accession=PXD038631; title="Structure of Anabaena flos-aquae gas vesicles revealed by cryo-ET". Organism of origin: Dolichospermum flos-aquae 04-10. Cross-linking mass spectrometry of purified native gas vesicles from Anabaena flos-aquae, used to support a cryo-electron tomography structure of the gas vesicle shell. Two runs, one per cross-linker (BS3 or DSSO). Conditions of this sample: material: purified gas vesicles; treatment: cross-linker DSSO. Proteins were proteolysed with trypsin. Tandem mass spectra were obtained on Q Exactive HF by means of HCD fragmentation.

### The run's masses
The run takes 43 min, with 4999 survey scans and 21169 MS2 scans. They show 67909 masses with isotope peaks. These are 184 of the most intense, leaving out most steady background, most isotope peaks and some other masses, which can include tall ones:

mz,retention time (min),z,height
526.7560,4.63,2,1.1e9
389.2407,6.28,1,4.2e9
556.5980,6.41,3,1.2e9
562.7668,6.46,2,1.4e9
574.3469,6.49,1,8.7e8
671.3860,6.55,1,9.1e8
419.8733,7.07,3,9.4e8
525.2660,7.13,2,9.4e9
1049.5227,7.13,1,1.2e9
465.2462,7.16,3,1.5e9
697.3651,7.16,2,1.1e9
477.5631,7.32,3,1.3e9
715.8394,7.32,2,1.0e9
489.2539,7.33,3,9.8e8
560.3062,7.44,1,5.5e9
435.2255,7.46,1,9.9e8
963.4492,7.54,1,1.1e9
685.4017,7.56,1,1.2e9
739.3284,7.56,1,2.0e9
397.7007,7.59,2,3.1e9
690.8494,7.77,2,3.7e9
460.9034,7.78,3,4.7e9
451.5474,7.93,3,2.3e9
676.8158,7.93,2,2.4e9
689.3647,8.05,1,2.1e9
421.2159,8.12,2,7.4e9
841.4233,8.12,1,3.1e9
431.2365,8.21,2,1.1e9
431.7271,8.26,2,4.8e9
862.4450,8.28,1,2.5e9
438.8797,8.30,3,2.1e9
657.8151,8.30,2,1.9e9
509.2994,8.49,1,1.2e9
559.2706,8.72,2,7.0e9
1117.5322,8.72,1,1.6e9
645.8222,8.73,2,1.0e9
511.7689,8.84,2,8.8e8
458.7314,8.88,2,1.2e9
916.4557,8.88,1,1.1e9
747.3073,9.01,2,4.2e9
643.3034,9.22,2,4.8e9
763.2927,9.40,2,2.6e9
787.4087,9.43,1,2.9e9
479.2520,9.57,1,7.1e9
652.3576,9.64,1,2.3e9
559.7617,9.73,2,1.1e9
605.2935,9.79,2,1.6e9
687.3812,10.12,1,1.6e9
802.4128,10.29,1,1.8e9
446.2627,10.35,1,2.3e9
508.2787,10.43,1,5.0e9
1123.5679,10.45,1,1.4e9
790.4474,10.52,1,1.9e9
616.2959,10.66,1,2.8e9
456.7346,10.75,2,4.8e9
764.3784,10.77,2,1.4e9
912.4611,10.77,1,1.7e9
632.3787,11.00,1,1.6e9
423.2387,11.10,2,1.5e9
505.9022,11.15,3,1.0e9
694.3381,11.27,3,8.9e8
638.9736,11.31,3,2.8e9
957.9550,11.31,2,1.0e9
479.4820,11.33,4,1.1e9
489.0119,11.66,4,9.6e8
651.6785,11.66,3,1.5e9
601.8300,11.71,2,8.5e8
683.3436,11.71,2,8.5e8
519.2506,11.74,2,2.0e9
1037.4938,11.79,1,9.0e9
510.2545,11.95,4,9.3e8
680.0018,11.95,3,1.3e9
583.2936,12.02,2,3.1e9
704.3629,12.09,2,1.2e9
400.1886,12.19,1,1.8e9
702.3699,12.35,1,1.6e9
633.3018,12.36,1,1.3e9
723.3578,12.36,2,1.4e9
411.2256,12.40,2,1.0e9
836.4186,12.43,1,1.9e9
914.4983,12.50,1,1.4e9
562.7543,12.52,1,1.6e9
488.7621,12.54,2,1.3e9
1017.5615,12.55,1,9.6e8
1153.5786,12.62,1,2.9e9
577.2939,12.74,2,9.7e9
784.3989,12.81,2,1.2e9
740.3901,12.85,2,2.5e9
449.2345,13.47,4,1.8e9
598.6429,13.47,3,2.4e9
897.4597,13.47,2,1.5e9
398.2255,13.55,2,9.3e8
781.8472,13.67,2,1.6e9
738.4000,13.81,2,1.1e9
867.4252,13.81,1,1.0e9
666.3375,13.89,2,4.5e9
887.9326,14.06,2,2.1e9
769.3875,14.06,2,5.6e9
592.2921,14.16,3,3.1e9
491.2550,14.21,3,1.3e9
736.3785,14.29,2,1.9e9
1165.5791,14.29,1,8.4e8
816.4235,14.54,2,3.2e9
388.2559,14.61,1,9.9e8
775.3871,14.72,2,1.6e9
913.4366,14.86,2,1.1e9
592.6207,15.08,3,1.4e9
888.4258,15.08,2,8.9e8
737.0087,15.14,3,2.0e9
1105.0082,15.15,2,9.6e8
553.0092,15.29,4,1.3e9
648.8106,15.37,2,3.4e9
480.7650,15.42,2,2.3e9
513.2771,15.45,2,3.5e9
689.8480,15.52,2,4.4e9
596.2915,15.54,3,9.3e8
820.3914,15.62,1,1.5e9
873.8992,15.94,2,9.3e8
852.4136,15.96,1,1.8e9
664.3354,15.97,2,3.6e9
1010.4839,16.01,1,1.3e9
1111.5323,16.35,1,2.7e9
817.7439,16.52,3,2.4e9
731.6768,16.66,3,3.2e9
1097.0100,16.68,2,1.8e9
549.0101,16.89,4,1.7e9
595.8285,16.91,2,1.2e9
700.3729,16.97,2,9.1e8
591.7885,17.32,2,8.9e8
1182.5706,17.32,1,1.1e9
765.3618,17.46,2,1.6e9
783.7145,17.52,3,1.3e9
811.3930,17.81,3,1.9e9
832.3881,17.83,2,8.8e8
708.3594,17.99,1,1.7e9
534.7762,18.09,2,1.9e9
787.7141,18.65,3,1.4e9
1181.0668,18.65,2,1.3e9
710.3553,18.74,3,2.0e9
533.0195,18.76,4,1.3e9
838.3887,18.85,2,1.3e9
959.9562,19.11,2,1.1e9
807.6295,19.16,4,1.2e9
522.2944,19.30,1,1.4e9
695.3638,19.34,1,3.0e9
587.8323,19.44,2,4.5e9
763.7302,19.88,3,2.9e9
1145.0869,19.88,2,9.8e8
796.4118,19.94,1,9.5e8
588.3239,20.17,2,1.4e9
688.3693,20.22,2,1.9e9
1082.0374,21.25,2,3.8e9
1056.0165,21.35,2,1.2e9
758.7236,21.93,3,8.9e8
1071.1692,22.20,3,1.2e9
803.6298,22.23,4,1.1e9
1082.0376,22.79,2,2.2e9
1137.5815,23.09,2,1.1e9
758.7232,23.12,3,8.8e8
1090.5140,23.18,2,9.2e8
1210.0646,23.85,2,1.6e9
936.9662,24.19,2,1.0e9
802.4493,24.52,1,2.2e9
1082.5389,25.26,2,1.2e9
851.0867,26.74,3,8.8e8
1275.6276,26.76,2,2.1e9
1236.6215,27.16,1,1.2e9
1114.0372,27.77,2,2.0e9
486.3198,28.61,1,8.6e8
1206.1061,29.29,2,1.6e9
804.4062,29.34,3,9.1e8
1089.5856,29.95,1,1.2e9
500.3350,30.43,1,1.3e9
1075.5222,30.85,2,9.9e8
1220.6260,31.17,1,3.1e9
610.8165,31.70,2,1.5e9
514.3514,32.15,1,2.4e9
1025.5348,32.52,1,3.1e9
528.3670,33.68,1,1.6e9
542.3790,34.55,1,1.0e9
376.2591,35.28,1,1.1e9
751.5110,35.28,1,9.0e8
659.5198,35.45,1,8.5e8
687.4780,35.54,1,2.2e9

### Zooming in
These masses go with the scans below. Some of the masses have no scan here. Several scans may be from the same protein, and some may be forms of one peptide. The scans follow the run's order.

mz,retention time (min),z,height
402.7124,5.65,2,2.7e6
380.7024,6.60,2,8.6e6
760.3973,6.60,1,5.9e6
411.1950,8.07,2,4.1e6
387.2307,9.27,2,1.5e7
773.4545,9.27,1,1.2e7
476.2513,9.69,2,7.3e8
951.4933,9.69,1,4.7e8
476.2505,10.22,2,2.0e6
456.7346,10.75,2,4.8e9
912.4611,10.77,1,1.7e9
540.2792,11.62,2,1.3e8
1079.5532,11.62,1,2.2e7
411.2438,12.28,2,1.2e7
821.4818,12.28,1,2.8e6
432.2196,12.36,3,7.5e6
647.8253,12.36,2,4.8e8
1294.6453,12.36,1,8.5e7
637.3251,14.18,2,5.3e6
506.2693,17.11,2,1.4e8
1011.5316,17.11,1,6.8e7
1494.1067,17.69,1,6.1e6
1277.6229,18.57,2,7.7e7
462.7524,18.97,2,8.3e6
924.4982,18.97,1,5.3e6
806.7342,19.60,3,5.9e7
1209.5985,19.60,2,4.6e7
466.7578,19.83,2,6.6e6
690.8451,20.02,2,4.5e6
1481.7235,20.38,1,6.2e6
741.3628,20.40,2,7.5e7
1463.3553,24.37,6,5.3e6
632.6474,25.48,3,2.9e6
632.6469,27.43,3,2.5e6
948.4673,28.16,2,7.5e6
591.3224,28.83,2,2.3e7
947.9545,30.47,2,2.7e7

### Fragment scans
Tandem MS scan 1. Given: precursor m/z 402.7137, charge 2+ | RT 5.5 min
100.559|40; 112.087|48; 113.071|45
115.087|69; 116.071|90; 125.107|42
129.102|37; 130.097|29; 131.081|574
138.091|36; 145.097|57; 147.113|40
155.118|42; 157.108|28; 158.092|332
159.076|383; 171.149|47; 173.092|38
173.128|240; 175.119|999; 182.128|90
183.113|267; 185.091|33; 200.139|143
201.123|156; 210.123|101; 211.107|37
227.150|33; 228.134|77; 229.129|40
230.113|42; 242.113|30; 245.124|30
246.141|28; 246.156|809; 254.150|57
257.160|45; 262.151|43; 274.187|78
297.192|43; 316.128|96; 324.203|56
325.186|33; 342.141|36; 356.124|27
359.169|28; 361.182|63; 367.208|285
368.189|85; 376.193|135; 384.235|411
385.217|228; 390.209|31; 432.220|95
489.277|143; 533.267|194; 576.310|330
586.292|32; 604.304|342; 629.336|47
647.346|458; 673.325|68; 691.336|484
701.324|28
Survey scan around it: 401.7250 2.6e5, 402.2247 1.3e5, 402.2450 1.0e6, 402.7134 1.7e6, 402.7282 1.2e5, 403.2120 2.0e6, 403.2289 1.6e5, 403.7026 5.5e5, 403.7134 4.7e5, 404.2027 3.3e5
Call: LSATADAR (90%)
Labelled peaks: {"175.12": "y1+", "246.16": "y2+", "131.08": "internal SA-CO", "691.34": "y7+", "159.08": "internal SA", "604.30": "y6+", "158.09": "y1-NH3+", "183.11": "b2-H2O+", "173.13": "a2+", "533.27": "y5+", "201.12": "b2+", "432.22": "y4+", "673.33": "y7-H2O+", "361.18": "y3+", "145.10": "internal AT-CO", "254.15": "b3-H2O+", "112.09": "Imm-R-NH3", "229.13": "y2-NH3+", "173.09": "internal AT", "586.29": "y6-H2O+", "157.11": "y1-H2O+"}

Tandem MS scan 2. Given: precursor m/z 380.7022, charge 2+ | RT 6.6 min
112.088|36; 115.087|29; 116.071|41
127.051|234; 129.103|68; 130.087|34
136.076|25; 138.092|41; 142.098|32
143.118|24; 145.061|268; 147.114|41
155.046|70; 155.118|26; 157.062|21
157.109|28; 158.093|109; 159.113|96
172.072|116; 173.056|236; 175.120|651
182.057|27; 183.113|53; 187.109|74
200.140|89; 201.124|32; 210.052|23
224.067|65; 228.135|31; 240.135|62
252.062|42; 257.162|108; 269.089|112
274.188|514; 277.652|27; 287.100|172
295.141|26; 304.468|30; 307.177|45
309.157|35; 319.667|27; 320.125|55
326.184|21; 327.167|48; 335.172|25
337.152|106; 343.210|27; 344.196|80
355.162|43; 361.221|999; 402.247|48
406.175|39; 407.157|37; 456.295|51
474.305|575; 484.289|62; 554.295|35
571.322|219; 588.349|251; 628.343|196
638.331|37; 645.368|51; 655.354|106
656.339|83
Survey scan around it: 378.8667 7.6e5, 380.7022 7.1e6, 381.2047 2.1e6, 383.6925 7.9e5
Call: DGNLSVR (99%)
Labelled peaks: {"361.22": "y3+", "175.12": "y1+", "474.31": "y4+", "274.19": "y2+", "145.06": "a2+", "588.35": "y5+", "173.06": "b2+", "571.32": "y5-NH3+", "628.34": "y6-NH3+", "287.10": "b3+", "172.07": "internal GN", "269.09": "b3-H2O+", "158.09": "y1-NH3+", "257.16": "y2-NH3+", "159.11": "internal SV-CO", "200.14": "internal NL-CO", "344.20": "y3-NH3+", "187.11": "internal SV", "155.05": "b2-H2O+", "183.11": "internal LS-H2O", "456.30": "y4-H2O+", "645.37": "y6+", "112.09": "Imm-R-NH3", "201.12": "internal LS", "228.14": "internal NL", "157.11": "y1-H2O+", "343.21": "y3-H2O+"}

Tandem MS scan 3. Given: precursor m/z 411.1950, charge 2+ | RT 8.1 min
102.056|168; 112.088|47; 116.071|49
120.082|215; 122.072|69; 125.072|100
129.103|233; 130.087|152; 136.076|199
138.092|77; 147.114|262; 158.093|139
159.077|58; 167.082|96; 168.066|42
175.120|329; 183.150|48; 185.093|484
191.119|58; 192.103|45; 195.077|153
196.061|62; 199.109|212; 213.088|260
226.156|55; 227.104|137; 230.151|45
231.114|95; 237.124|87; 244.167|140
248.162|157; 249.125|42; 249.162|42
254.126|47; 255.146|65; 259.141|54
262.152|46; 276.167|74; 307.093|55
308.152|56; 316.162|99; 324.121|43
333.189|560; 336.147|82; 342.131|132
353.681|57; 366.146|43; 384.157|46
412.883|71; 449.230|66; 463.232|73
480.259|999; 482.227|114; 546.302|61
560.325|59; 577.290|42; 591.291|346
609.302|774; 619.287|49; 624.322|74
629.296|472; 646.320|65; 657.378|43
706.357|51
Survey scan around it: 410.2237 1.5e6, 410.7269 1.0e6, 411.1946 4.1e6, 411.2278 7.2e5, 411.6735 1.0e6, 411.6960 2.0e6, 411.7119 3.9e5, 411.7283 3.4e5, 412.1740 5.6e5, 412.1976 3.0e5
Call: unidentified

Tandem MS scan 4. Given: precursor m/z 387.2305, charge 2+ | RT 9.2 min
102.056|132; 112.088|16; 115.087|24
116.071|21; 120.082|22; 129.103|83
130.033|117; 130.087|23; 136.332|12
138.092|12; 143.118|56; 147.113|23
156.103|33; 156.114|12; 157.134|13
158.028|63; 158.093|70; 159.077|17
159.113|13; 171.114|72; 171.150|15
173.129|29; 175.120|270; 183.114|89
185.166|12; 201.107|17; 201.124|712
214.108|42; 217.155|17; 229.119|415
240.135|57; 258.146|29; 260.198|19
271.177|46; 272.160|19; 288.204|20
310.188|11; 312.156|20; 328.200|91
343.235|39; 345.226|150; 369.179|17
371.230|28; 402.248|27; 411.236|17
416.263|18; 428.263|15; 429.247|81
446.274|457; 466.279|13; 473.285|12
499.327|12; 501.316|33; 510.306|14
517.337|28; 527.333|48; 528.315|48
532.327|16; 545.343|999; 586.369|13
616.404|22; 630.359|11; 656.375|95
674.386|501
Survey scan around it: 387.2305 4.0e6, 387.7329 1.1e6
Call: VEVTGIR (99%)
Labelled peaks: {"545.34": "y5+", "201.12": "a2+", "674.39": "y6+", "446.27": "y4+", "229.12": "b2+", "175.12": "y1+", "345.23": "y3+", "102.06": "Imm-E", "656.38": "y6-H2O+", "328.20": "y3-NH3+", "429.25": "y4-NH3+", "171.11": "internal GI", "158.09": "y1-NH3+", "240.14": "internal VTG-H2O", "143.12": "internal GI-CO", "527.33": "y5-H2O+", "528.32": "y5-NH3+", "271.18": "y2-NH3+", "258.15": "internal VTG", "371.23": "internal VTGI", "288.20": "y2+", "272.16": "internal TGI", "159.08": "internal TG", "112.09": "Imm-R-NH3", "428.26": "y4-H2O+"}

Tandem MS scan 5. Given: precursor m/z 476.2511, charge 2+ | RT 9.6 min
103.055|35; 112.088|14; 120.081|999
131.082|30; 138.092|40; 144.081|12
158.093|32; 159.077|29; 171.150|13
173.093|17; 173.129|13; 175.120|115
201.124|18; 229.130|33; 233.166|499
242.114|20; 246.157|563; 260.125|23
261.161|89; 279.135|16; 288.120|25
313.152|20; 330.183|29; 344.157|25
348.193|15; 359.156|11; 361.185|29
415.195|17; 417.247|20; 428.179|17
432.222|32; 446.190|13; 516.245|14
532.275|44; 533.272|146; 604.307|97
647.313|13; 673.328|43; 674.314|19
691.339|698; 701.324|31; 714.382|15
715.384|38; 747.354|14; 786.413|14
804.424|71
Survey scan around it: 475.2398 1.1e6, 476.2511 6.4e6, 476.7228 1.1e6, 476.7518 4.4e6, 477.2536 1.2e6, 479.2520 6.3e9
Against scan 1, this peptide measures about 147.07 Da heavier. Shared peaks include scan 1's y1+, y2+, y3+, y4+, y5+, y6+ and y7+. Shifted by that mass: that scan's b2+ to 348.19 (b3+ here).
Call: FLSATADAR (99%)
Labelled peaks: {"120.08": "Imm-F", "691.34": "y7+", "246.16": "y2+", "233.17": "a2+", "533.27": "y5+", "175.12": "y1+", "604.31": "y6+", "261.16": "b2+", "804.42": "y8+", "673.33": "y7-H2O+", "229.13": "y2-NH3+", "432.22": "y4+", "158.09": "y1-NH3+", "131.08": "internal SA-CO", "361.19": "y3+", "330.18": "b3-H2O+", "159.08": "internal SA", "288.12": "internal TAD", "344.16": "y3-NH3+", "260.13": "internal SAT", "242.11": "internal SAT-H2O", "674.31": "y7-NH3+", "201.12": "internal LS", "173.09": "internal AT", "415.20": "y4-NH3+", "348.19": "b3+", "112.09": "Imm-R-NH3", "786.41": "y8-H2O+", "516.25": "y5-NH3+", "173.13": "internal LS-CO", "359.16": "internal ATAD"}

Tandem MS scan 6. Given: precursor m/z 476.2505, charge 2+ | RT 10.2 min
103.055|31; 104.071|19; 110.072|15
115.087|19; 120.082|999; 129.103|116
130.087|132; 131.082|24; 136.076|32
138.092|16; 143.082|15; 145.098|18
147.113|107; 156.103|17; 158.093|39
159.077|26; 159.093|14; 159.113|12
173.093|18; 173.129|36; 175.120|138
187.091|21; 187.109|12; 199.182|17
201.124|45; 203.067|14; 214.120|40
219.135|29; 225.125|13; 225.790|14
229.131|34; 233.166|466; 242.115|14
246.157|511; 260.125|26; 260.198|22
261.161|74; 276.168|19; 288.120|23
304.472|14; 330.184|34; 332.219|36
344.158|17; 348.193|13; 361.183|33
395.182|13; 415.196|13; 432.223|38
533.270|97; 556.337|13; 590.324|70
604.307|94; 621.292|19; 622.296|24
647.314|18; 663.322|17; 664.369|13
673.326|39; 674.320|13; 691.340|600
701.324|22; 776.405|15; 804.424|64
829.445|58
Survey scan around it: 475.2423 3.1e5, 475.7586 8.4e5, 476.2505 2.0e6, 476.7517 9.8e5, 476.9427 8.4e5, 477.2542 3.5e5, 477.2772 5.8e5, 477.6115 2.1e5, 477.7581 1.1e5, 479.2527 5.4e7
The same precursor as scan 5. Recurring here: that scan's y1+, y2+, y3+, y4+, y5+, y6+, y7+ and y8+.
Call: FLSATADAR (99%)
Labelled peaks: {"120.08": "Imm-F", "691.34": "y7+", "246.16": "y2+", "233.17": "a2+", "175.12": "y1+", "533.27": "y5+", "604.31": "y6+", "261.16": "b2+", "804.42": "y8+", "201.12": "internal LS", "673.33": "y7-H2O+", "158.09": "y1-NH3+", "432.22": "y4+", "173.13": "internal LS-CO", "330.18": "b3-H2O+", "229.13": "y2-NH3+", "361.18": "y3+", "159.08": "internal SA", "260.13": "internal SAT", "131.08": "internal SA-CO", "288.12": "internal TAD", "173.09": "internal AT", "145.10": "internal AT-CO", "344.16": "y3-NH3+", "242.12": "internal SAT-H2O", "415.20": "y4-NH3+", "674.32": "y7-NH3+", "348.19": "b3+"}

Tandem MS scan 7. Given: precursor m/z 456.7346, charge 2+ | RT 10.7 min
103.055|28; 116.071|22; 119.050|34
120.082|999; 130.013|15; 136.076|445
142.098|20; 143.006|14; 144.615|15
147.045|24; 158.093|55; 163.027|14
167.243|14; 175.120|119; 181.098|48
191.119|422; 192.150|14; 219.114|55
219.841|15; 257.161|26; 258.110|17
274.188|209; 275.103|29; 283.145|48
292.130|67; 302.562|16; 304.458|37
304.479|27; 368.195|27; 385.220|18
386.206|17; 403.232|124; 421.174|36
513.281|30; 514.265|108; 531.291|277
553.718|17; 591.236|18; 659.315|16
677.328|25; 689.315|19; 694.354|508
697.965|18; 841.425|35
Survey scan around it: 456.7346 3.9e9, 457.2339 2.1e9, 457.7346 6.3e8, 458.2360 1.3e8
Call: AFYQEVR (99%)
Labelled peaks: {"120.08": "Imm-F", "694.35": "y5+", "136.08": "Imm-Y", "191.12": "a2+", "531.29": "y4+", "274.19": "y2+", "403.23": "y3+", "175.12": "y1+", "514.27": "y4-NH3+", "292.13": "internal YQ", "158.09": "y1-NH3+", "219.11": "b2+", "421.17": "internal YQE", "841.43": "y6+", "513.28": "y4-H2O+", "257.16": "y2-NH3+", "677.33": "y5-NH3+", "385.22": "y3-H2O+", "258.11": "internal QE", "386.21": "y3-NH3+"}

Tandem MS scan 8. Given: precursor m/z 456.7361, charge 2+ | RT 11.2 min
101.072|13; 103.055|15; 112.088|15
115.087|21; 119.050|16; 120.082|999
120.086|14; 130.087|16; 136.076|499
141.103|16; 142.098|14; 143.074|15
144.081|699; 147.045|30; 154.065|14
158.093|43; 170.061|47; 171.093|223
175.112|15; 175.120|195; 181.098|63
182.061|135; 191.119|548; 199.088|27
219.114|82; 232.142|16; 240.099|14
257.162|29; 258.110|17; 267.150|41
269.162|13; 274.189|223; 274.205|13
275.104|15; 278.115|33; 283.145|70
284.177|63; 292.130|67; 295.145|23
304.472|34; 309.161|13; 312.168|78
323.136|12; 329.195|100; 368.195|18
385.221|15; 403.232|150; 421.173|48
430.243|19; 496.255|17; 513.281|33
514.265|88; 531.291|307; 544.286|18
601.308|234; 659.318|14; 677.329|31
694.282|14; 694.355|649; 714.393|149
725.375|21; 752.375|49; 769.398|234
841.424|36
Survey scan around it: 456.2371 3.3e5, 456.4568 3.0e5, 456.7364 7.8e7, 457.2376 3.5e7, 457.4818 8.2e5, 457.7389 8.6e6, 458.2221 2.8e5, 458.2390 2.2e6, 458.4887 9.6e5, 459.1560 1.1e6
The same precursor as scan 7. Recurring here: scan 7's b2+, y1+, y2+, y3+, y4+, y5+ and y6+.
Call: AFYQEVR (99%)
Labelled peaks: {"120.08": "Imm-F", "694.36": "y5+", "191.12": "a2+", "136.08": "Imm-Y", "531.29": "y4+", "274.19": "y2+", "175.12": "y1+", "403.23": "y3+", "514.27": "y4-NH3+", "219.11": "b2+", "292.13": "internal YQ", "421.17": "internal YQE", "158.09": "y1-NH3+", "841.42": "y6+", "513.28": "y4-H2O+", "677.33": "y5-NH3+", "257.16": "y2-NH3+", "258.11": "internal QE", "112.09": "Imm-R-NH3", "385.22": "y3-H2O+", "240.10": "internal QE-H2O", "101.07": "Imm-Q"}

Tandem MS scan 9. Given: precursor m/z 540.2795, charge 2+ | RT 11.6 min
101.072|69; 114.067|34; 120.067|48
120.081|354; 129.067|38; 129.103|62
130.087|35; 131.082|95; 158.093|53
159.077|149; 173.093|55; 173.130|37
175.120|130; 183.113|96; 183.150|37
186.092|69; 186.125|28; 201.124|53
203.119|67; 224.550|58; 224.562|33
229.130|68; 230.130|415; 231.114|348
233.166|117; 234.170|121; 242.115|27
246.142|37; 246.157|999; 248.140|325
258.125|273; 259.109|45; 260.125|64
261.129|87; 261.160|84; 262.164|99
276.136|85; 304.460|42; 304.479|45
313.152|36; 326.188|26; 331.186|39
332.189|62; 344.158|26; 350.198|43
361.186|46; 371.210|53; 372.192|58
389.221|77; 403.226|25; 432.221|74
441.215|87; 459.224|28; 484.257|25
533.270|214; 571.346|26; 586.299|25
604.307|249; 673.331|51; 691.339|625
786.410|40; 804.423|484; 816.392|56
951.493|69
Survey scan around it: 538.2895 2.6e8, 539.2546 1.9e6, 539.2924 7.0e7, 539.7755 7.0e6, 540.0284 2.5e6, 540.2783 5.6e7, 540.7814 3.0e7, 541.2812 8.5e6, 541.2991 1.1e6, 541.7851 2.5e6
Relative to scan 5, the neutral mass is about 128.06 Da heavier. The peaks in common include scan 5's y1+, y2+, y3+, y4+, y5+, y6+, y7+ and y8+. Moved by the same mass: scan 5's b2+ to 389.22 (b3+ here).
Call: QFLSATADAR (99%)
Labelled peaks: {"246.16": "y2+", "691.34": "y7+", "804.42": "y8+", "120.08": "Imm-F", "248.14": "a2+", "258.13": "b2-H2O+", "604.31": "y6+", "533.27": "y5+", "159.08": "internal SA", "175.12": "y1+", "233.17": "internal FL-CO", "183.11": "internal LS-H2O", "131.08": "internal SA-CO", "276.14": "b2+", "261.16": "internal FL", "389.22": "b3+", "432.22": "y4+", "101.07": "a1+", "951.49": "y9+", "229.13": "y2-NH3+", "260.13": "internal SAT", "372.19": "b3-NH3+", "816.39": "b8-H2O+", "173.09": "internal AT", "158.09": "y1-NH3+", "371.21": "b3-H2O+", "201.12": "internal LS", "673.33": "y7-H2O+", "361.19": "y3+", "259.11": "b2-NH3+", "786.41": "y8-H2O+", "173.13": "internal LS-CO", "459.22": "b4-NH3+", "242.12": "internal SAT-H2O", "344.16": "y3-NH3+", "586.30": "y6-H2O+"}

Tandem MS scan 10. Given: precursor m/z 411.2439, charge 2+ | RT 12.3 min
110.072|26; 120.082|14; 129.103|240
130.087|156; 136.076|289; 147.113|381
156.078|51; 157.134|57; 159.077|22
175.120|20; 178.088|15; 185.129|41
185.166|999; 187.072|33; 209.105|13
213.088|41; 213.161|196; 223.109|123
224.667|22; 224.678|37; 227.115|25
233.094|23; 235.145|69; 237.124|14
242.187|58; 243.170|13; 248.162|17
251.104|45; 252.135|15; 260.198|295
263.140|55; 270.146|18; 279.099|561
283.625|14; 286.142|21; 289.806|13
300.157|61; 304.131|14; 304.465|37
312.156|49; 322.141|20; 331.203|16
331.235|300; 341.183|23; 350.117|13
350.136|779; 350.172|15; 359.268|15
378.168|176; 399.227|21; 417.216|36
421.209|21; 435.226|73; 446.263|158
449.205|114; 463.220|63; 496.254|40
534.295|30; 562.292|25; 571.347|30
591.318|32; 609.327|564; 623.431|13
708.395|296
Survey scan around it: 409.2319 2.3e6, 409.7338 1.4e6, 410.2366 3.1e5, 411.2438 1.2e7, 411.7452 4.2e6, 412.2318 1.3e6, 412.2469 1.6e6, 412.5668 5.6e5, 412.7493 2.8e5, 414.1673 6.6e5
Call: IVYDALK (99%)
Labelled peaks: {"185.17": "a2+", "350.14": "internal YDA", "609.33": "y5+", "279.10": "internal YD", "147.11": "y1+", "331.24": "y3+", "708.40": "y6+", "260.20": "y2+", "136.08": "Imm-Y", "129.10": "y1-H2O+", "213.16": "b2+", "378.17": "internal VYD", "446.26": "y4+", "130.09": "y1-NH3+", "449.21": "internal VYDA", "235.15": "internal VY-CO", "463.22": "internal YDAL", "300.16": "internal DAL", "242.19": "y2-H2O+", "157.13": "internal AL-CO", "263.14": "internal VY", "251.10": "internal YD-CO", "185.13": "internal AL", "187.07": "internal DA", "591.32": "y5-H2O+", "534.30": "a5+", "562.29": "b5+", "159.08": "internal DA-CO", "243.17": "y2-NH3+"}

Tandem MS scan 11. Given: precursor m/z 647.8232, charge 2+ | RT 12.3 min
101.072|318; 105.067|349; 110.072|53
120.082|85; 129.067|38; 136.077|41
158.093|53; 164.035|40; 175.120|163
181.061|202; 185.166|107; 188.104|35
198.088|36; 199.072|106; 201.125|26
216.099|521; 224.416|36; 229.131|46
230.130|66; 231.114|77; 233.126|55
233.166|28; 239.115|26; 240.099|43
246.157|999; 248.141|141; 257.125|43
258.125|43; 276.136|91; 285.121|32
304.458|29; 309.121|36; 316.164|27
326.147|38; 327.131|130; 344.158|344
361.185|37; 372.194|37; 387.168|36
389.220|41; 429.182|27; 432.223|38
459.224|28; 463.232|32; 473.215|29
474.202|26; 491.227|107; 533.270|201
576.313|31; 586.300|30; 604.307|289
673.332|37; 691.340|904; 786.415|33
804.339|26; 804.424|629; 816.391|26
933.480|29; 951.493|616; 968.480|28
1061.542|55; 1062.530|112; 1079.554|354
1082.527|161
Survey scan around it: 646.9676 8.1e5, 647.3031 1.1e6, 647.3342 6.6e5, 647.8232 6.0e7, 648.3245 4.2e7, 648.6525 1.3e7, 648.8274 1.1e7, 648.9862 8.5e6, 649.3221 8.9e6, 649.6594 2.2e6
Relative to scan 9, the neutral mass is about 215.09 Da heavier. Shared peaks include scan 9's y1+, y2+, y3+, y4+, y5+, y8+ and y9+. Moved by the same mass: that scan's b2+ to 491.23 (b4+ here), b3+ to 604.31 (b5+ here).
Call: SQQFLSATADAR (99%)
Labelled peaks: {"246.16": "y2+", "691.34": "b6+", "804.42": "y8+", "951.49": "y9+", "216.10": "b2+", "1079.55": "y10+", "344.16": "b3+", "101.07": "Imm-Q", "604.31": "b5+", "533.27": "y5+", "175.12": "y1+", "248.14": "internal QF-CO", "327.13": "b3-NH3+", "1062.53": "y10-NH3+", "491.23": "b4+", "199.07": "b2-NH3+", "276.14": "internal QF", "120.08": "Imm-F", "1061.54": "y10-H2O+", "158.09": "y1-NH3+", "229.13": "y2-NH3+", "257.13": "internal QQ", "389.22": "internal QFL", "326.15": "b3-H2O+", "432.22": "y4+", "361.19": "y3+", "673.33": "b6-H2O+", "198.09": "b2-H2O+", "188.10": "a2+", "786.42": "y8-H2O+", "463.23": "a4+", "576.31": "a5+", "586.30": "b5-H2O+", "473.22": "b4-H2O+", "933.48": "y9-H2O+", "316.16": "a3+", "201.13": "internal LS", "474.20": "b4-NH3+"}

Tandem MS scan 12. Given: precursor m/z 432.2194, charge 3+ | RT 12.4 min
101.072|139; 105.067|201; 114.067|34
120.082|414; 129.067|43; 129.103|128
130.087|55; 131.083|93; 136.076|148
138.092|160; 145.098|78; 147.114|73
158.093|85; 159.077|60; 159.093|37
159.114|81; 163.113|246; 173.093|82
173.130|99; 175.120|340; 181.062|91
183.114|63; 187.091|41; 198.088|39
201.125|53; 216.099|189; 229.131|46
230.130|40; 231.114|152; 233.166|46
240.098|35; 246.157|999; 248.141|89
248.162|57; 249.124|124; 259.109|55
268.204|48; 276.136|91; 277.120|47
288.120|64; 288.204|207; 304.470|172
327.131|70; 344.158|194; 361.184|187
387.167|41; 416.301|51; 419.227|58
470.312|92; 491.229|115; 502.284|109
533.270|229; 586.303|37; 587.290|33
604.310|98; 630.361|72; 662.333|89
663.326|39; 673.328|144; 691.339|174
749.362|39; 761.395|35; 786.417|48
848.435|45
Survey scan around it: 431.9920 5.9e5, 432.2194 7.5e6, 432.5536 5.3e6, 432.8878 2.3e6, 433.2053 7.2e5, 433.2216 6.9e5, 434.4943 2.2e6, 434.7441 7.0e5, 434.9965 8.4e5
The same neutral mass as scan 11, in a different charge state and at about the same time. Recurring here: scan 11's b3+, b4+, b5+, b6+, y1+, y2+, y3+ and y5+.
Call: SQQFLSATADAR (99%)
Labelled peaks: {"246.16": "y2+", "120.08": "Imm-F", "175.12": "y1+", "533.27": "y5+", "344.16": "b3+", "216.10": "b2+", "361.18": "y3+", "691.34": "b6+", "673.33": "b6-H2O+", "101.07": "Imm-Q", "491.23": "b4+", "173.13": "internal LS-CO", "604.31": "b5+", "131.08": "internal SA-CO", "276.14": "internal QF", "248.14": "internal QF-CO", "158.09": "y1-NH3+", "173.09": "internal AT", "145.10": "internal AT-CO", "327.13": "b3-NH3+", "288.12": "internal TAD", "183.11": "internal LS-H2O", "159.08": "internal SA", "419.23": "internal FLSA", "201.13": "internal LS", "786.42": "y8-H2O+", "229.13": "y2-NH3+", "198.09": "b2-H2O+", "586.30": "b5-H2O+", "587.29": "b5-NH3+"}

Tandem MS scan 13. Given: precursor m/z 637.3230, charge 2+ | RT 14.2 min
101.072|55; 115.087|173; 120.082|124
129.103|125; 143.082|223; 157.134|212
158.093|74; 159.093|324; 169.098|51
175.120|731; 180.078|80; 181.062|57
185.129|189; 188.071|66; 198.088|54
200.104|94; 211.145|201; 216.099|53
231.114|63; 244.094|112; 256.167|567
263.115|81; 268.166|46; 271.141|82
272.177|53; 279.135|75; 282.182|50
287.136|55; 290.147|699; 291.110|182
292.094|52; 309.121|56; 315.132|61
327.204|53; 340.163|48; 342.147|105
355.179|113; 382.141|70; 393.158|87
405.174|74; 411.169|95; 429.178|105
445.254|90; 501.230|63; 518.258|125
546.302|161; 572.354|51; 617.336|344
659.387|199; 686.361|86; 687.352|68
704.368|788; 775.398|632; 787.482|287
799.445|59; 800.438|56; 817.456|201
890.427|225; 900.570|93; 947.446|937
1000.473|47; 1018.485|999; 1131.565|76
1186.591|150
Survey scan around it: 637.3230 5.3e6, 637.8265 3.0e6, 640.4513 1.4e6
Call: AAIAGDASVLDDR (99%)
Labelled peaks: {"1018.49": "y10+", "947.45": "y9+", "175.12": "y1+", "290.15": "y2+", "775.40": "y7+", "256.17": "b3+", "890.43": "y8+", "143.08": "b2+", "157.13": "internal AI-CO", "185.13": "internal AI", "115.09": "a2+", "518.26": "y4+", "244.09": "internal AGD", "1131.57": "y11+", "405.17": "y3+", "158.09": "y1-NH3+", "501.23": "y4-NH3+", "315.13": "internal AGDA", "327.20": "b4+", "1000.47": "y10-H2O+"}

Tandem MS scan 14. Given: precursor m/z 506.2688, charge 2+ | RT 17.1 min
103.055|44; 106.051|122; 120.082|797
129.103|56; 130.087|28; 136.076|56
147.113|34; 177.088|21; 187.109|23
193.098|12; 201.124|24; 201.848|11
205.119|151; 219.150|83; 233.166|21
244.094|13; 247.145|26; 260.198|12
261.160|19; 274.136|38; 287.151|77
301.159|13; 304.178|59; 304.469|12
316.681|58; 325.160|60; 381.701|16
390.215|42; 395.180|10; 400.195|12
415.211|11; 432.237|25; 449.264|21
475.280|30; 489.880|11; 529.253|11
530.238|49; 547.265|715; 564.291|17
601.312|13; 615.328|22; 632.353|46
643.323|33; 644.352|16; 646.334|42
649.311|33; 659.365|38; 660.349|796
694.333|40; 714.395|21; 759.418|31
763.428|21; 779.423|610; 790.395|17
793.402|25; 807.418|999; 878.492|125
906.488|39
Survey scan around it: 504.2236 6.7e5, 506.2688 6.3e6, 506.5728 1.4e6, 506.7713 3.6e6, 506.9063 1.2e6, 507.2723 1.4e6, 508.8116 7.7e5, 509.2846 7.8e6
Call: FRQDLFVS (99%)
Labelled peaks: {"807.42": "b6+", "120.08": "Imm-F", "660.35": "b5+", "547.27": "b4+", "779.42": "a6+", "205.12": "y2+", "878.49": "a7+", "106.05": "y1+", "219.15": "internal FV-CO", "287.15": "b2-NH3+", "304.18": "b2+", "530.24": "b4-NH3+", "632.35": "a5+", "906.49": "b7+", "274.14": "b4++", "643.32": "b5-NH3+", "247.15": "internal FV", "432.24": "b3+", "187.11": "y2-H2O+", "233.17": "internal LF-CO", "261.16": "internal LF", "790.40": "b6-NH3+", "244.09": "internal QD", "400.20": "internal RQD", "415.21": "b3-NH3+", "529.25": "b4-H2O+"}

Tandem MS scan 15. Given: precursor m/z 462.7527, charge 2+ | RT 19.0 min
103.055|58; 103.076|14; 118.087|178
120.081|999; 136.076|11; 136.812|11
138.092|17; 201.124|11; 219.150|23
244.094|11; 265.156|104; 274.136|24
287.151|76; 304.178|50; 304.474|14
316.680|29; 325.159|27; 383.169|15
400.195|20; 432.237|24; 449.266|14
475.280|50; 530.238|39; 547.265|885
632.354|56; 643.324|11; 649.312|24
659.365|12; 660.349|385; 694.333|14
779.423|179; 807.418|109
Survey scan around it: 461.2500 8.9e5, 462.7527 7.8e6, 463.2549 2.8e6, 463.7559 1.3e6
Compared with scan 14, the neutral mass is about 87.03 Da lighter. The peaks in common include scan 14's b2+, b3+, b4+, b4++, b5+ and b6+. Moved by the same mass: that scan's y2+ to 118.09 (y1+ here).
Call: FRQDLFV (98%)
Labelled peaks: {"120.08": "Imm-F", "547.27": "b4+", "660.35": "b5+", "779.42": "a6+", "118.09": "y1+", "807.42": "b6+", "265.16": "y2+", "287.15": "b2-NH3+", "632.35": "a5+", "304.18": "b2+", "530.24": "b4-NH3+", "432.24": "b3+", "274.14": "b4++", "400.20": "internal RQD", "244.09": "internal QD", "643.32": "b5-NH3+"}

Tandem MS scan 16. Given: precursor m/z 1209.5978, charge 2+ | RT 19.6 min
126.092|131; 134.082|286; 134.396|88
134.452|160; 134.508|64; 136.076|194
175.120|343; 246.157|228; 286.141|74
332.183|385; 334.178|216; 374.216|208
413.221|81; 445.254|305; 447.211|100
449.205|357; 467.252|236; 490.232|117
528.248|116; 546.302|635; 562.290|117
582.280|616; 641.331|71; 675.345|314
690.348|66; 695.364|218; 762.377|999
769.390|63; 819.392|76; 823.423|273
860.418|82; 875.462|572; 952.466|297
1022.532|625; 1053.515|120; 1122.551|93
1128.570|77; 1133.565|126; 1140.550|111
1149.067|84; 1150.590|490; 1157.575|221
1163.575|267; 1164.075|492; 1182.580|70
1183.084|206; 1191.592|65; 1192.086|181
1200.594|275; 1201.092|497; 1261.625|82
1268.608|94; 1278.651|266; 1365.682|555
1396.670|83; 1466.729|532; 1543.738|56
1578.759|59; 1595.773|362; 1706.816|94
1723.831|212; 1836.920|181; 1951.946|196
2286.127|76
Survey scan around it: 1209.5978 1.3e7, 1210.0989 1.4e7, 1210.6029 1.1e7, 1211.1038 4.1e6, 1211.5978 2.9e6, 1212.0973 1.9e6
Call: FYQEVRETSQQFLSETAQAR (99%)
Labelled peaks: {"762.38": "y7+", "546.30": "y5+", "1022.53": "y9+", "875.46": "y8+", "1365.68": "y12+", "1466.73": "y13+", "1201.09": "precursor-H2O++ isotope", "1150.59": "y10+", "1595.77": "y14+", "175.12": "y1+", "675.35": "y6+", "445.25": "y4+", "1200.59": "precursor-H2O++", "1278.65": "y11+", "246.16": "y2+", "374.22": "y3+", "136.08": "Imm-Y", "1133.57": "y10-NH3+", "1053.52": "b8+", "1268.61": "b10+", "1261.63": "y11-NH3+", "1578.76": "y14-NH3+", "1543.74": "b12+"}

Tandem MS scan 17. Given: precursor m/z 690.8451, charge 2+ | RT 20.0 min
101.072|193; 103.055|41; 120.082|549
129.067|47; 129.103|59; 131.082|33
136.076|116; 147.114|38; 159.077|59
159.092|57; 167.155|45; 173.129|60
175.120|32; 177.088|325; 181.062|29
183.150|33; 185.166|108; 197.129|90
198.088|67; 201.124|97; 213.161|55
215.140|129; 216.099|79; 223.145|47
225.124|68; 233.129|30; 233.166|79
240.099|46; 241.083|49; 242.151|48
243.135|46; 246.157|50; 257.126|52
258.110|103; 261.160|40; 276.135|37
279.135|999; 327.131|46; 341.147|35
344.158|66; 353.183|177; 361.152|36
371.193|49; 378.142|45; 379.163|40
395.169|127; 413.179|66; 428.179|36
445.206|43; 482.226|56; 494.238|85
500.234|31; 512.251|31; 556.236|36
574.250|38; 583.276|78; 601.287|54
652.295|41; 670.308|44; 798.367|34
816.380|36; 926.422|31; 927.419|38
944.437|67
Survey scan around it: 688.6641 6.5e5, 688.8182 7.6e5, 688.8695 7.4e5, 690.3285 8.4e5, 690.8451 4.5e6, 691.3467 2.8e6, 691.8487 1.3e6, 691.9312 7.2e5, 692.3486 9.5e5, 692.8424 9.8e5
Call: ELQETSQQFLSA (90%)
Labelled peaks: {"120.08": "Imm-F", "177.09": "y2+", "101.07": "Imm-Q", "353.18": "b3-H2O+", "215.14": "a2+", "583.28": "b5-H2O+", "225.12": "b2-H2O+", "944.44": "b8+", "344.16": "internal SQQ", "159.08": "y2-H2O+", "482.23": "b4-H2O+", "601.29": "b5+", "371.19": "b3+", "243.14": "b2+", "670.31": "b6-H2O+", "445.21": "internal TSQQ", "927.42": "b8-NH3+", "816.38": "b7+", "798.37": "b7-H2O+", "500.23": "b4+", "926.42": "b8-H2O+"}

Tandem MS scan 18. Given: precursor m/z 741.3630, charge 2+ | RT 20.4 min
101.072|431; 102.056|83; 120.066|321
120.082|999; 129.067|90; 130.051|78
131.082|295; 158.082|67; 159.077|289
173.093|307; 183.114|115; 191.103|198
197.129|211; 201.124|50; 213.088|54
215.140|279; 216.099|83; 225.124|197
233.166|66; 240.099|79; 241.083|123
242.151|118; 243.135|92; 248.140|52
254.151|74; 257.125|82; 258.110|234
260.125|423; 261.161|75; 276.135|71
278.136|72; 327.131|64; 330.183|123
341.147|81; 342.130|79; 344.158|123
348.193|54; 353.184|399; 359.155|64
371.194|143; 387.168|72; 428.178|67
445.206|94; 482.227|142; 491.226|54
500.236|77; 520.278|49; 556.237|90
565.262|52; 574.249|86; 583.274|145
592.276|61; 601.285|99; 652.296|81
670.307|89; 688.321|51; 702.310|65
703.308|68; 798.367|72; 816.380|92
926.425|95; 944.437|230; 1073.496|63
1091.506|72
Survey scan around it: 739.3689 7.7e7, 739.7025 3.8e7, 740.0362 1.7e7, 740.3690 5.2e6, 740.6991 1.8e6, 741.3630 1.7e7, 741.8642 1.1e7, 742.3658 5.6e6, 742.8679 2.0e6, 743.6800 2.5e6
Against scan 17, this peptide measures about 101.04 Da heavier. The peaks in common include that scan's b2+, b3+, b4+, b5+, b7+ and b8+.
Call: ELQETSQQFLSAT (99%)
Labelled peaks: {"120.08": "Imm-F", "101.07": "Imm-Q", "260.13": "y3-H2O+", "353.18": "b3-H2O+", "120.07": "y1+", "173.09": "y2-H2O+", "131.08": "internal SA-CO", "159.08": "internal SA", "215.14": "a2+", "258.11": "internal QE", "944.44": "b8+", "191.10": "y2+", "225.12": "b2-H2O+", "583.27": "b5-H2O+", "371.19": "b3+", "482.23": "b4-H2O+", "344.16": "internal SQQ", "330.18": "internal FLS-H2O", "242.15": "internal LQ", "183.11": "internal LS-H2O", "601.29": "b5+", "926.43": "b8-H2O+", "445.21": "internal TSQQ", "816.38": "b7+", "243.14": "b2+", "670.31": "b6-H2O+", "102.06": "a1+", "216.10": "internal SQ", "257.13": "internal QQ", "341.15": "internal QET-H2O", "240.10": "internal QE-H2O", "500.24": "b4+", "261.16": "internal FL", "278.14": "y3+", "1091.51": "b9+", "798.37": "b7-H2O+", "276.14": "internal QF", "233.17": "internal FL-CO", "359.16": "internal QET", "1073.50": "b9-H2O+", "491.23": "internal SQQF", "348.19": "internal FLS", "248.14": "internal QF-CO", "688.32": "b6+", "201.12": "internal LS", "520.28": "y5-H2O+"}

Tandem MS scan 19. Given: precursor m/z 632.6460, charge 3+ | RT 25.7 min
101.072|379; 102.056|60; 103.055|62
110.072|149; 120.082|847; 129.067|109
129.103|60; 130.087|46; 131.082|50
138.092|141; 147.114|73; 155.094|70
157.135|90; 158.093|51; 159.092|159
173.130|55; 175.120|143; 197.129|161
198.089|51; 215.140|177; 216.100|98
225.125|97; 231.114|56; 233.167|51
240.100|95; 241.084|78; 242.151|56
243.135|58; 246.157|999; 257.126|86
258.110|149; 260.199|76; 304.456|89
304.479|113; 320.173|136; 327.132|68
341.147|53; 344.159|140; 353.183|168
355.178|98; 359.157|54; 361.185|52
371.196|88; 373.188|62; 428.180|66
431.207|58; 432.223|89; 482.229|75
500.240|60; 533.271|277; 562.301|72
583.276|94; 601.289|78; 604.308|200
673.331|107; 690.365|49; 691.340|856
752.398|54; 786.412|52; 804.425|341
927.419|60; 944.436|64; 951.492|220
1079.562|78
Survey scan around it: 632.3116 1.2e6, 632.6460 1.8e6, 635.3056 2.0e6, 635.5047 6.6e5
Call: ELQETSQQFLSATADAR via the M+1 peak (99%)
Labelled peaks: {"246.16": "y2+", "691.34": "y7+", "120.08": "Imm-F", "101.07": "Imm-Q", "804.43": "y8+", "533.27": "y5+", "951.49": "y9+", "604.31": "y6+", "215.14": "a2+", "353.18": "b3-H2O+", "258.11": "internal QE", "175.12": "y1+", "344.16": "y3-NH3+", "673.33": "y7-H2O+", "216.10": "internal SQ", "225.13": "b2-H2O+", "240.10": "internal QE-H2O", "583.28": "b5-H2O+", "432.22": "y4+", "371.20": "b3+", "257.13": "internal QQ", "1079.56": "y10+", "601.29": "b5+", "482.23": "b4-H2O+", "944.44": "b8+", "500.24": "b4+", "102.06": "a1+", "243.14": "b2+", "242.15": "internal LQ", "359.16": "internal QET", "341.15": "internal QET-H2O", "786.41": "y8-H2O+", "361.19": "y3+", "198.09": "internal SQ-H2O", "158.09": "y1-NH3+"}

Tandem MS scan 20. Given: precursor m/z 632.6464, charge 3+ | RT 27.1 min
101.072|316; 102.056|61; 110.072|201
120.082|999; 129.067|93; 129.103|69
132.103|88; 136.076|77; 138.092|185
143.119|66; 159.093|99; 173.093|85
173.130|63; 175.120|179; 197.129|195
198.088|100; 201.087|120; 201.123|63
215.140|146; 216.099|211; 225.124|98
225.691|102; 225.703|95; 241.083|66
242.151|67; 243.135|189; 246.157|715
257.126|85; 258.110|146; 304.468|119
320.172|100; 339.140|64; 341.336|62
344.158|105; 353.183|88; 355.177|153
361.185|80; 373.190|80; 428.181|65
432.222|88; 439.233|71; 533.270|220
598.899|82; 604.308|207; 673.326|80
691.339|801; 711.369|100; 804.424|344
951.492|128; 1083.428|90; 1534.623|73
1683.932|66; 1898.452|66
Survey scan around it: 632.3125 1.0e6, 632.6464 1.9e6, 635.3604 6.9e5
Call: ELQETSQQFLSATADAR via the M+1 peak (99%)
Labelled peaks: {"120.08": "Imm-F", "691.34": "y7+", "246.16": "y2+", "804.42": "y8+", "101.07": "Imm-Q", "533.27": "y5+", "216.10": "internal SQ", "604.31": "y6+", "243.14": "b2+", "175.12": "y1+", "258.11": "internal QE", "215.14": "a2+", "951.49": "y9+", "344.16": "y3-NH3+", "198.09": "internal SQ-H2O", "225.12": "b2-H2O+", "432.22": "y4+", "353.18": "b3-H2O+", "173.09": "internal AT", "257.13": "internal QQ", "673.33": "y7-H2O+", "361.19": "y3+", "242.15": "internal LQ", "201.12": "internal LS", "173.13": "internal LS-CO", "102.06": "a1+"}

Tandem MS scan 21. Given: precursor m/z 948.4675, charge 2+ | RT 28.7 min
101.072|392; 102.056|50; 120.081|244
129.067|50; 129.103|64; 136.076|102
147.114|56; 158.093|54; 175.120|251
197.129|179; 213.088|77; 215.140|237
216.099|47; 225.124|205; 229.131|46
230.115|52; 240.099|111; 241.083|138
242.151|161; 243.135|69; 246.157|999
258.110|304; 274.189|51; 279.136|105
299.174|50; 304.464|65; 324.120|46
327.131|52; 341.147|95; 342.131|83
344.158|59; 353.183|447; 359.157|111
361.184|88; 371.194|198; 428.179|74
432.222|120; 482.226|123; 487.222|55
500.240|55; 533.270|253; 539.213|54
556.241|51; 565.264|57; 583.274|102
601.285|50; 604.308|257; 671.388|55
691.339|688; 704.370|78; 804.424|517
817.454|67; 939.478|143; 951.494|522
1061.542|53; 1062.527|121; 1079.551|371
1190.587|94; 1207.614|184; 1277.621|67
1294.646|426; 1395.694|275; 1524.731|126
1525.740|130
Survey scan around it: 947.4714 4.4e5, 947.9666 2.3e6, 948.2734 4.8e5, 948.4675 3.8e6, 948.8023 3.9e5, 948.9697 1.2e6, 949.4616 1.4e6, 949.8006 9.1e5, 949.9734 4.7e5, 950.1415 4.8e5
Call: ELQETSQQFLSATADAR via the M+1 peak (99%)
Labelled peaks: {"246.16": "y2+", "691.34": "y7+", "951.49": "y9+", "804.42": "y8+", "353.18": "b3-H2O+", "1294.65": "y12+", "101.07": "Imm-Q", "1079.55": "y10+", "258.11": "internal QE", "1395.69": "y13+", "604.31": "y6+", "533.27": "y5+", "175.12": "y1+", "120.08": "Imm-F", "215.14": "a2+", "225.12": "b2-H2O+", "371.19": "b3+", "1207.61": "y11+", "242.15": "internal LQ", "1525.74": "y14+ isotope", "1524.73": "y14+", "482.23": "b4-H2O+", "1062.53": "y10-NH3+", "432.22": "y4+", "240.10": "internal QE-H2O", "359.16": "internal QET", "583.27": "b5-H2O+", "341.15": "internal QET-H2O", "1190.59": "y11-NH3+", "361.18": "y3+", "243.14": "b2+", "1277.62": "y12-NH3+", "344.16": "y3-NH3+", "500.24": "b4+", "158.09": "y1-NH3+", "1061.54": "y10-H2O+", "230.12": "internal QE-CO", "601.29": "b5+", "102.06": "a1+", "216.10": "internal SQ", "229.13": "y2-NH3+"}

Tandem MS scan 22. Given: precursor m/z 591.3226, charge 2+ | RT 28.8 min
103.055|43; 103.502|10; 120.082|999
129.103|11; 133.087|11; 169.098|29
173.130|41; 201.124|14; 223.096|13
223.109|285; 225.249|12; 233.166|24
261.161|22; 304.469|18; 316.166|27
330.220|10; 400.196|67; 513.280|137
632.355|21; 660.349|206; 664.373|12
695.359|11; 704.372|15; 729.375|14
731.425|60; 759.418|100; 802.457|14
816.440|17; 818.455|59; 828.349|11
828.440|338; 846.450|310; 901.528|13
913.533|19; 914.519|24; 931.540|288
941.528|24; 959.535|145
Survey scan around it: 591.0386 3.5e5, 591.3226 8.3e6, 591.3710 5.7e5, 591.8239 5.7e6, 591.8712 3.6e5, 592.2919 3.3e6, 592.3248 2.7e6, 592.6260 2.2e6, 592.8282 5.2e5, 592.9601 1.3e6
Call: RQDLFVSIFG (99%)
Labelled peaks: {"120.08": "Imm-F", "828.44": "b7-H2O+", "846.45": "b7+", "931.54": "a8+", "223.11": "y2+", "660.35": "b5+", "959.54": "b8+", "513.28": "b4+", "759.42": "b6+", "400.20": "b3+", "731.43": "a6+", "818.46": "a7+", "173.13": "internal SI-CO", "233.17": "internal LF-CO", "941.53": "b8-H2O+", "261.16": "internal LF", "632.36": "a5+", "201.12": "internal SI"}

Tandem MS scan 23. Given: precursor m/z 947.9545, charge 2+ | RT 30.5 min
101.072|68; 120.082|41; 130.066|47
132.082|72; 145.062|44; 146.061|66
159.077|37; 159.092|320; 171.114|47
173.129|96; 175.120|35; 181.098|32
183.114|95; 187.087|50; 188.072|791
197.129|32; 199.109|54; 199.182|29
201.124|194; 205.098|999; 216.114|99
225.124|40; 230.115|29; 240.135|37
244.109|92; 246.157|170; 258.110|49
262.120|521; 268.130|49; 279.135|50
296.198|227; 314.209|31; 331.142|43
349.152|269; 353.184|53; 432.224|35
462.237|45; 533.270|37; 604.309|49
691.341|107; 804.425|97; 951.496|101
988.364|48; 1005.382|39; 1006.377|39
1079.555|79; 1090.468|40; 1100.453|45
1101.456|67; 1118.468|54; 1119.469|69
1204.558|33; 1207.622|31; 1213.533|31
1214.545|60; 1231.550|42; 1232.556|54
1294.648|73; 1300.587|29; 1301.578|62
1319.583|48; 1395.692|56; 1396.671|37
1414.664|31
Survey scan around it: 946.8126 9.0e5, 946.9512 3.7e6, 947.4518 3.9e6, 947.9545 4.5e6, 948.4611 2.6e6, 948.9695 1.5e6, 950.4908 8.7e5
Compared with scan 12, this peptide measures about 600.26 Da heavier. Recurring here: that scan's y1+, y2+ and y5+.
Call: ELQETSQQFLSATADAR (90%)
Labelled peaks: {"246.16": "y2+", "691.34": "y7+", "951.50": "y9+", "804.43": "y8+", "1079.56": "y10+", "1294.65": "y12+", "101.07": "Imm-Q", "1395.69": "y13+", "353.18": "b3-H2O+", "604.31": "y6+", "120.08": "Imm-F", "225.12": "b2-H2O+", "533.27": "y5+", "175.12": "y1+", "432.22": "y4+", "1207.62": "y11+"}

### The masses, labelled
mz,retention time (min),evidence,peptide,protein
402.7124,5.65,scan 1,LSATADAR,gvpC
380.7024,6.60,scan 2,DGNLSVR,Photosystem I reaction center subunit XII (A0ACC7S0R1)
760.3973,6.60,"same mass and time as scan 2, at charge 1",DGNLSVR,Photosystem I reaction center subunit XII (A0ACC7S0R1)
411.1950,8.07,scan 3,unlabelled,-
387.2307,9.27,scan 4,VEVTGIR,Photosystem I reaction center subunit XII (A0ACC7S0R1)
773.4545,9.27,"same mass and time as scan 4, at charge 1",VEVTGIR,Photosystem I reaction center subunit XII (A0ACC7S0R1)
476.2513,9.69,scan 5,FLSATADAR,gvpC
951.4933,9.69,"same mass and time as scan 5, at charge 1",FLSATADAR,gvpC
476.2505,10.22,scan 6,FLSATADAR,gvpC
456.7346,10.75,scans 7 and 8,AFYQEVR,gvpC
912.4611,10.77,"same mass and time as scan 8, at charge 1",AFYQEVR,gvpC
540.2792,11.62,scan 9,QFLSATADAR,gvpC
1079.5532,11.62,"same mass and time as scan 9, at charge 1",QFLSATADAR,gvpC
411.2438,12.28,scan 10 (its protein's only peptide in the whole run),IVYDALK,rpsG (rests on one peptide)
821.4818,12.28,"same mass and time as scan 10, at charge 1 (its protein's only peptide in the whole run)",IVYDALK,rpsG (rests on one peptide)
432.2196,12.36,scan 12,SQQFLSATADAR,gvpC
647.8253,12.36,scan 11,SQQFLSATADAR,gvpC
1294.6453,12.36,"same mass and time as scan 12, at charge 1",SQQFLSATADAR,gvpC
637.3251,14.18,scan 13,AAIAGDASVLDDR,Phycocyanin subunit beta (A0ACC7S0U7)
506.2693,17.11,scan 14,FRQDLFVS,gvpC
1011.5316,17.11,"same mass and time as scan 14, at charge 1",FRQDLFVS,gvpC
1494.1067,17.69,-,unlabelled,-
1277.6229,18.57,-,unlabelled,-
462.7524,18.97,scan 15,FRQDLFV,gvpC
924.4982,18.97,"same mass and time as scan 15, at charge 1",FRQDLFV,gvpC
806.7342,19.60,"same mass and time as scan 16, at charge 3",FYQEVRETSQQFLSETAQAR,gvpC
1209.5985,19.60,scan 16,FYQEVRETSQQFLSETAQAR,gvpC
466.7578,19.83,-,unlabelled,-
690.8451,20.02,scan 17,ELQETSQQFLSA,gvpC
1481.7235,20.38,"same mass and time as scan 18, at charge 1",ELQETSQQFLSAT,gvpC
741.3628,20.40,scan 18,ELQETSQQFLSAT,gvpC
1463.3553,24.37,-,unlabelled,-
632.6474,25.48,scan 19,ELQETSQQFLSATADAR via the M+1 peak,gvpC
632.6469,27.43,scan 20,ELQETSQQFLSATADAR via the M+1 peak,gvpC
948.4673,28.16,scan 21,ELQETSQQFLSATADAR via the M+1 peak,gvpC
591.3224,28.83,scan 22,RQDLFVSIFG,gvpC
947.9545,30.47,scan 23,ELQETSQQFLSATADAR,gvpC

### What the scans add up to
- Scans 1, 5, 6, 7, 8, 9, 11, 12, 14, 15, 16, 17, 18, 19, 20, 21, 22 and 23: 12 peptides of Gas vesicle protein GvpC (gvpC, A0ACC7S114). These scans cover residues 116-136, 153-169 and 183-193 of its 193 residues.
- Scans 2 and 4: 2 peptides of Photosystem I reaction center subunit XII (FJR39_01975, A0ACC7S0R1). These scans cover residues 64-70 and 239-245 of its 286 residues.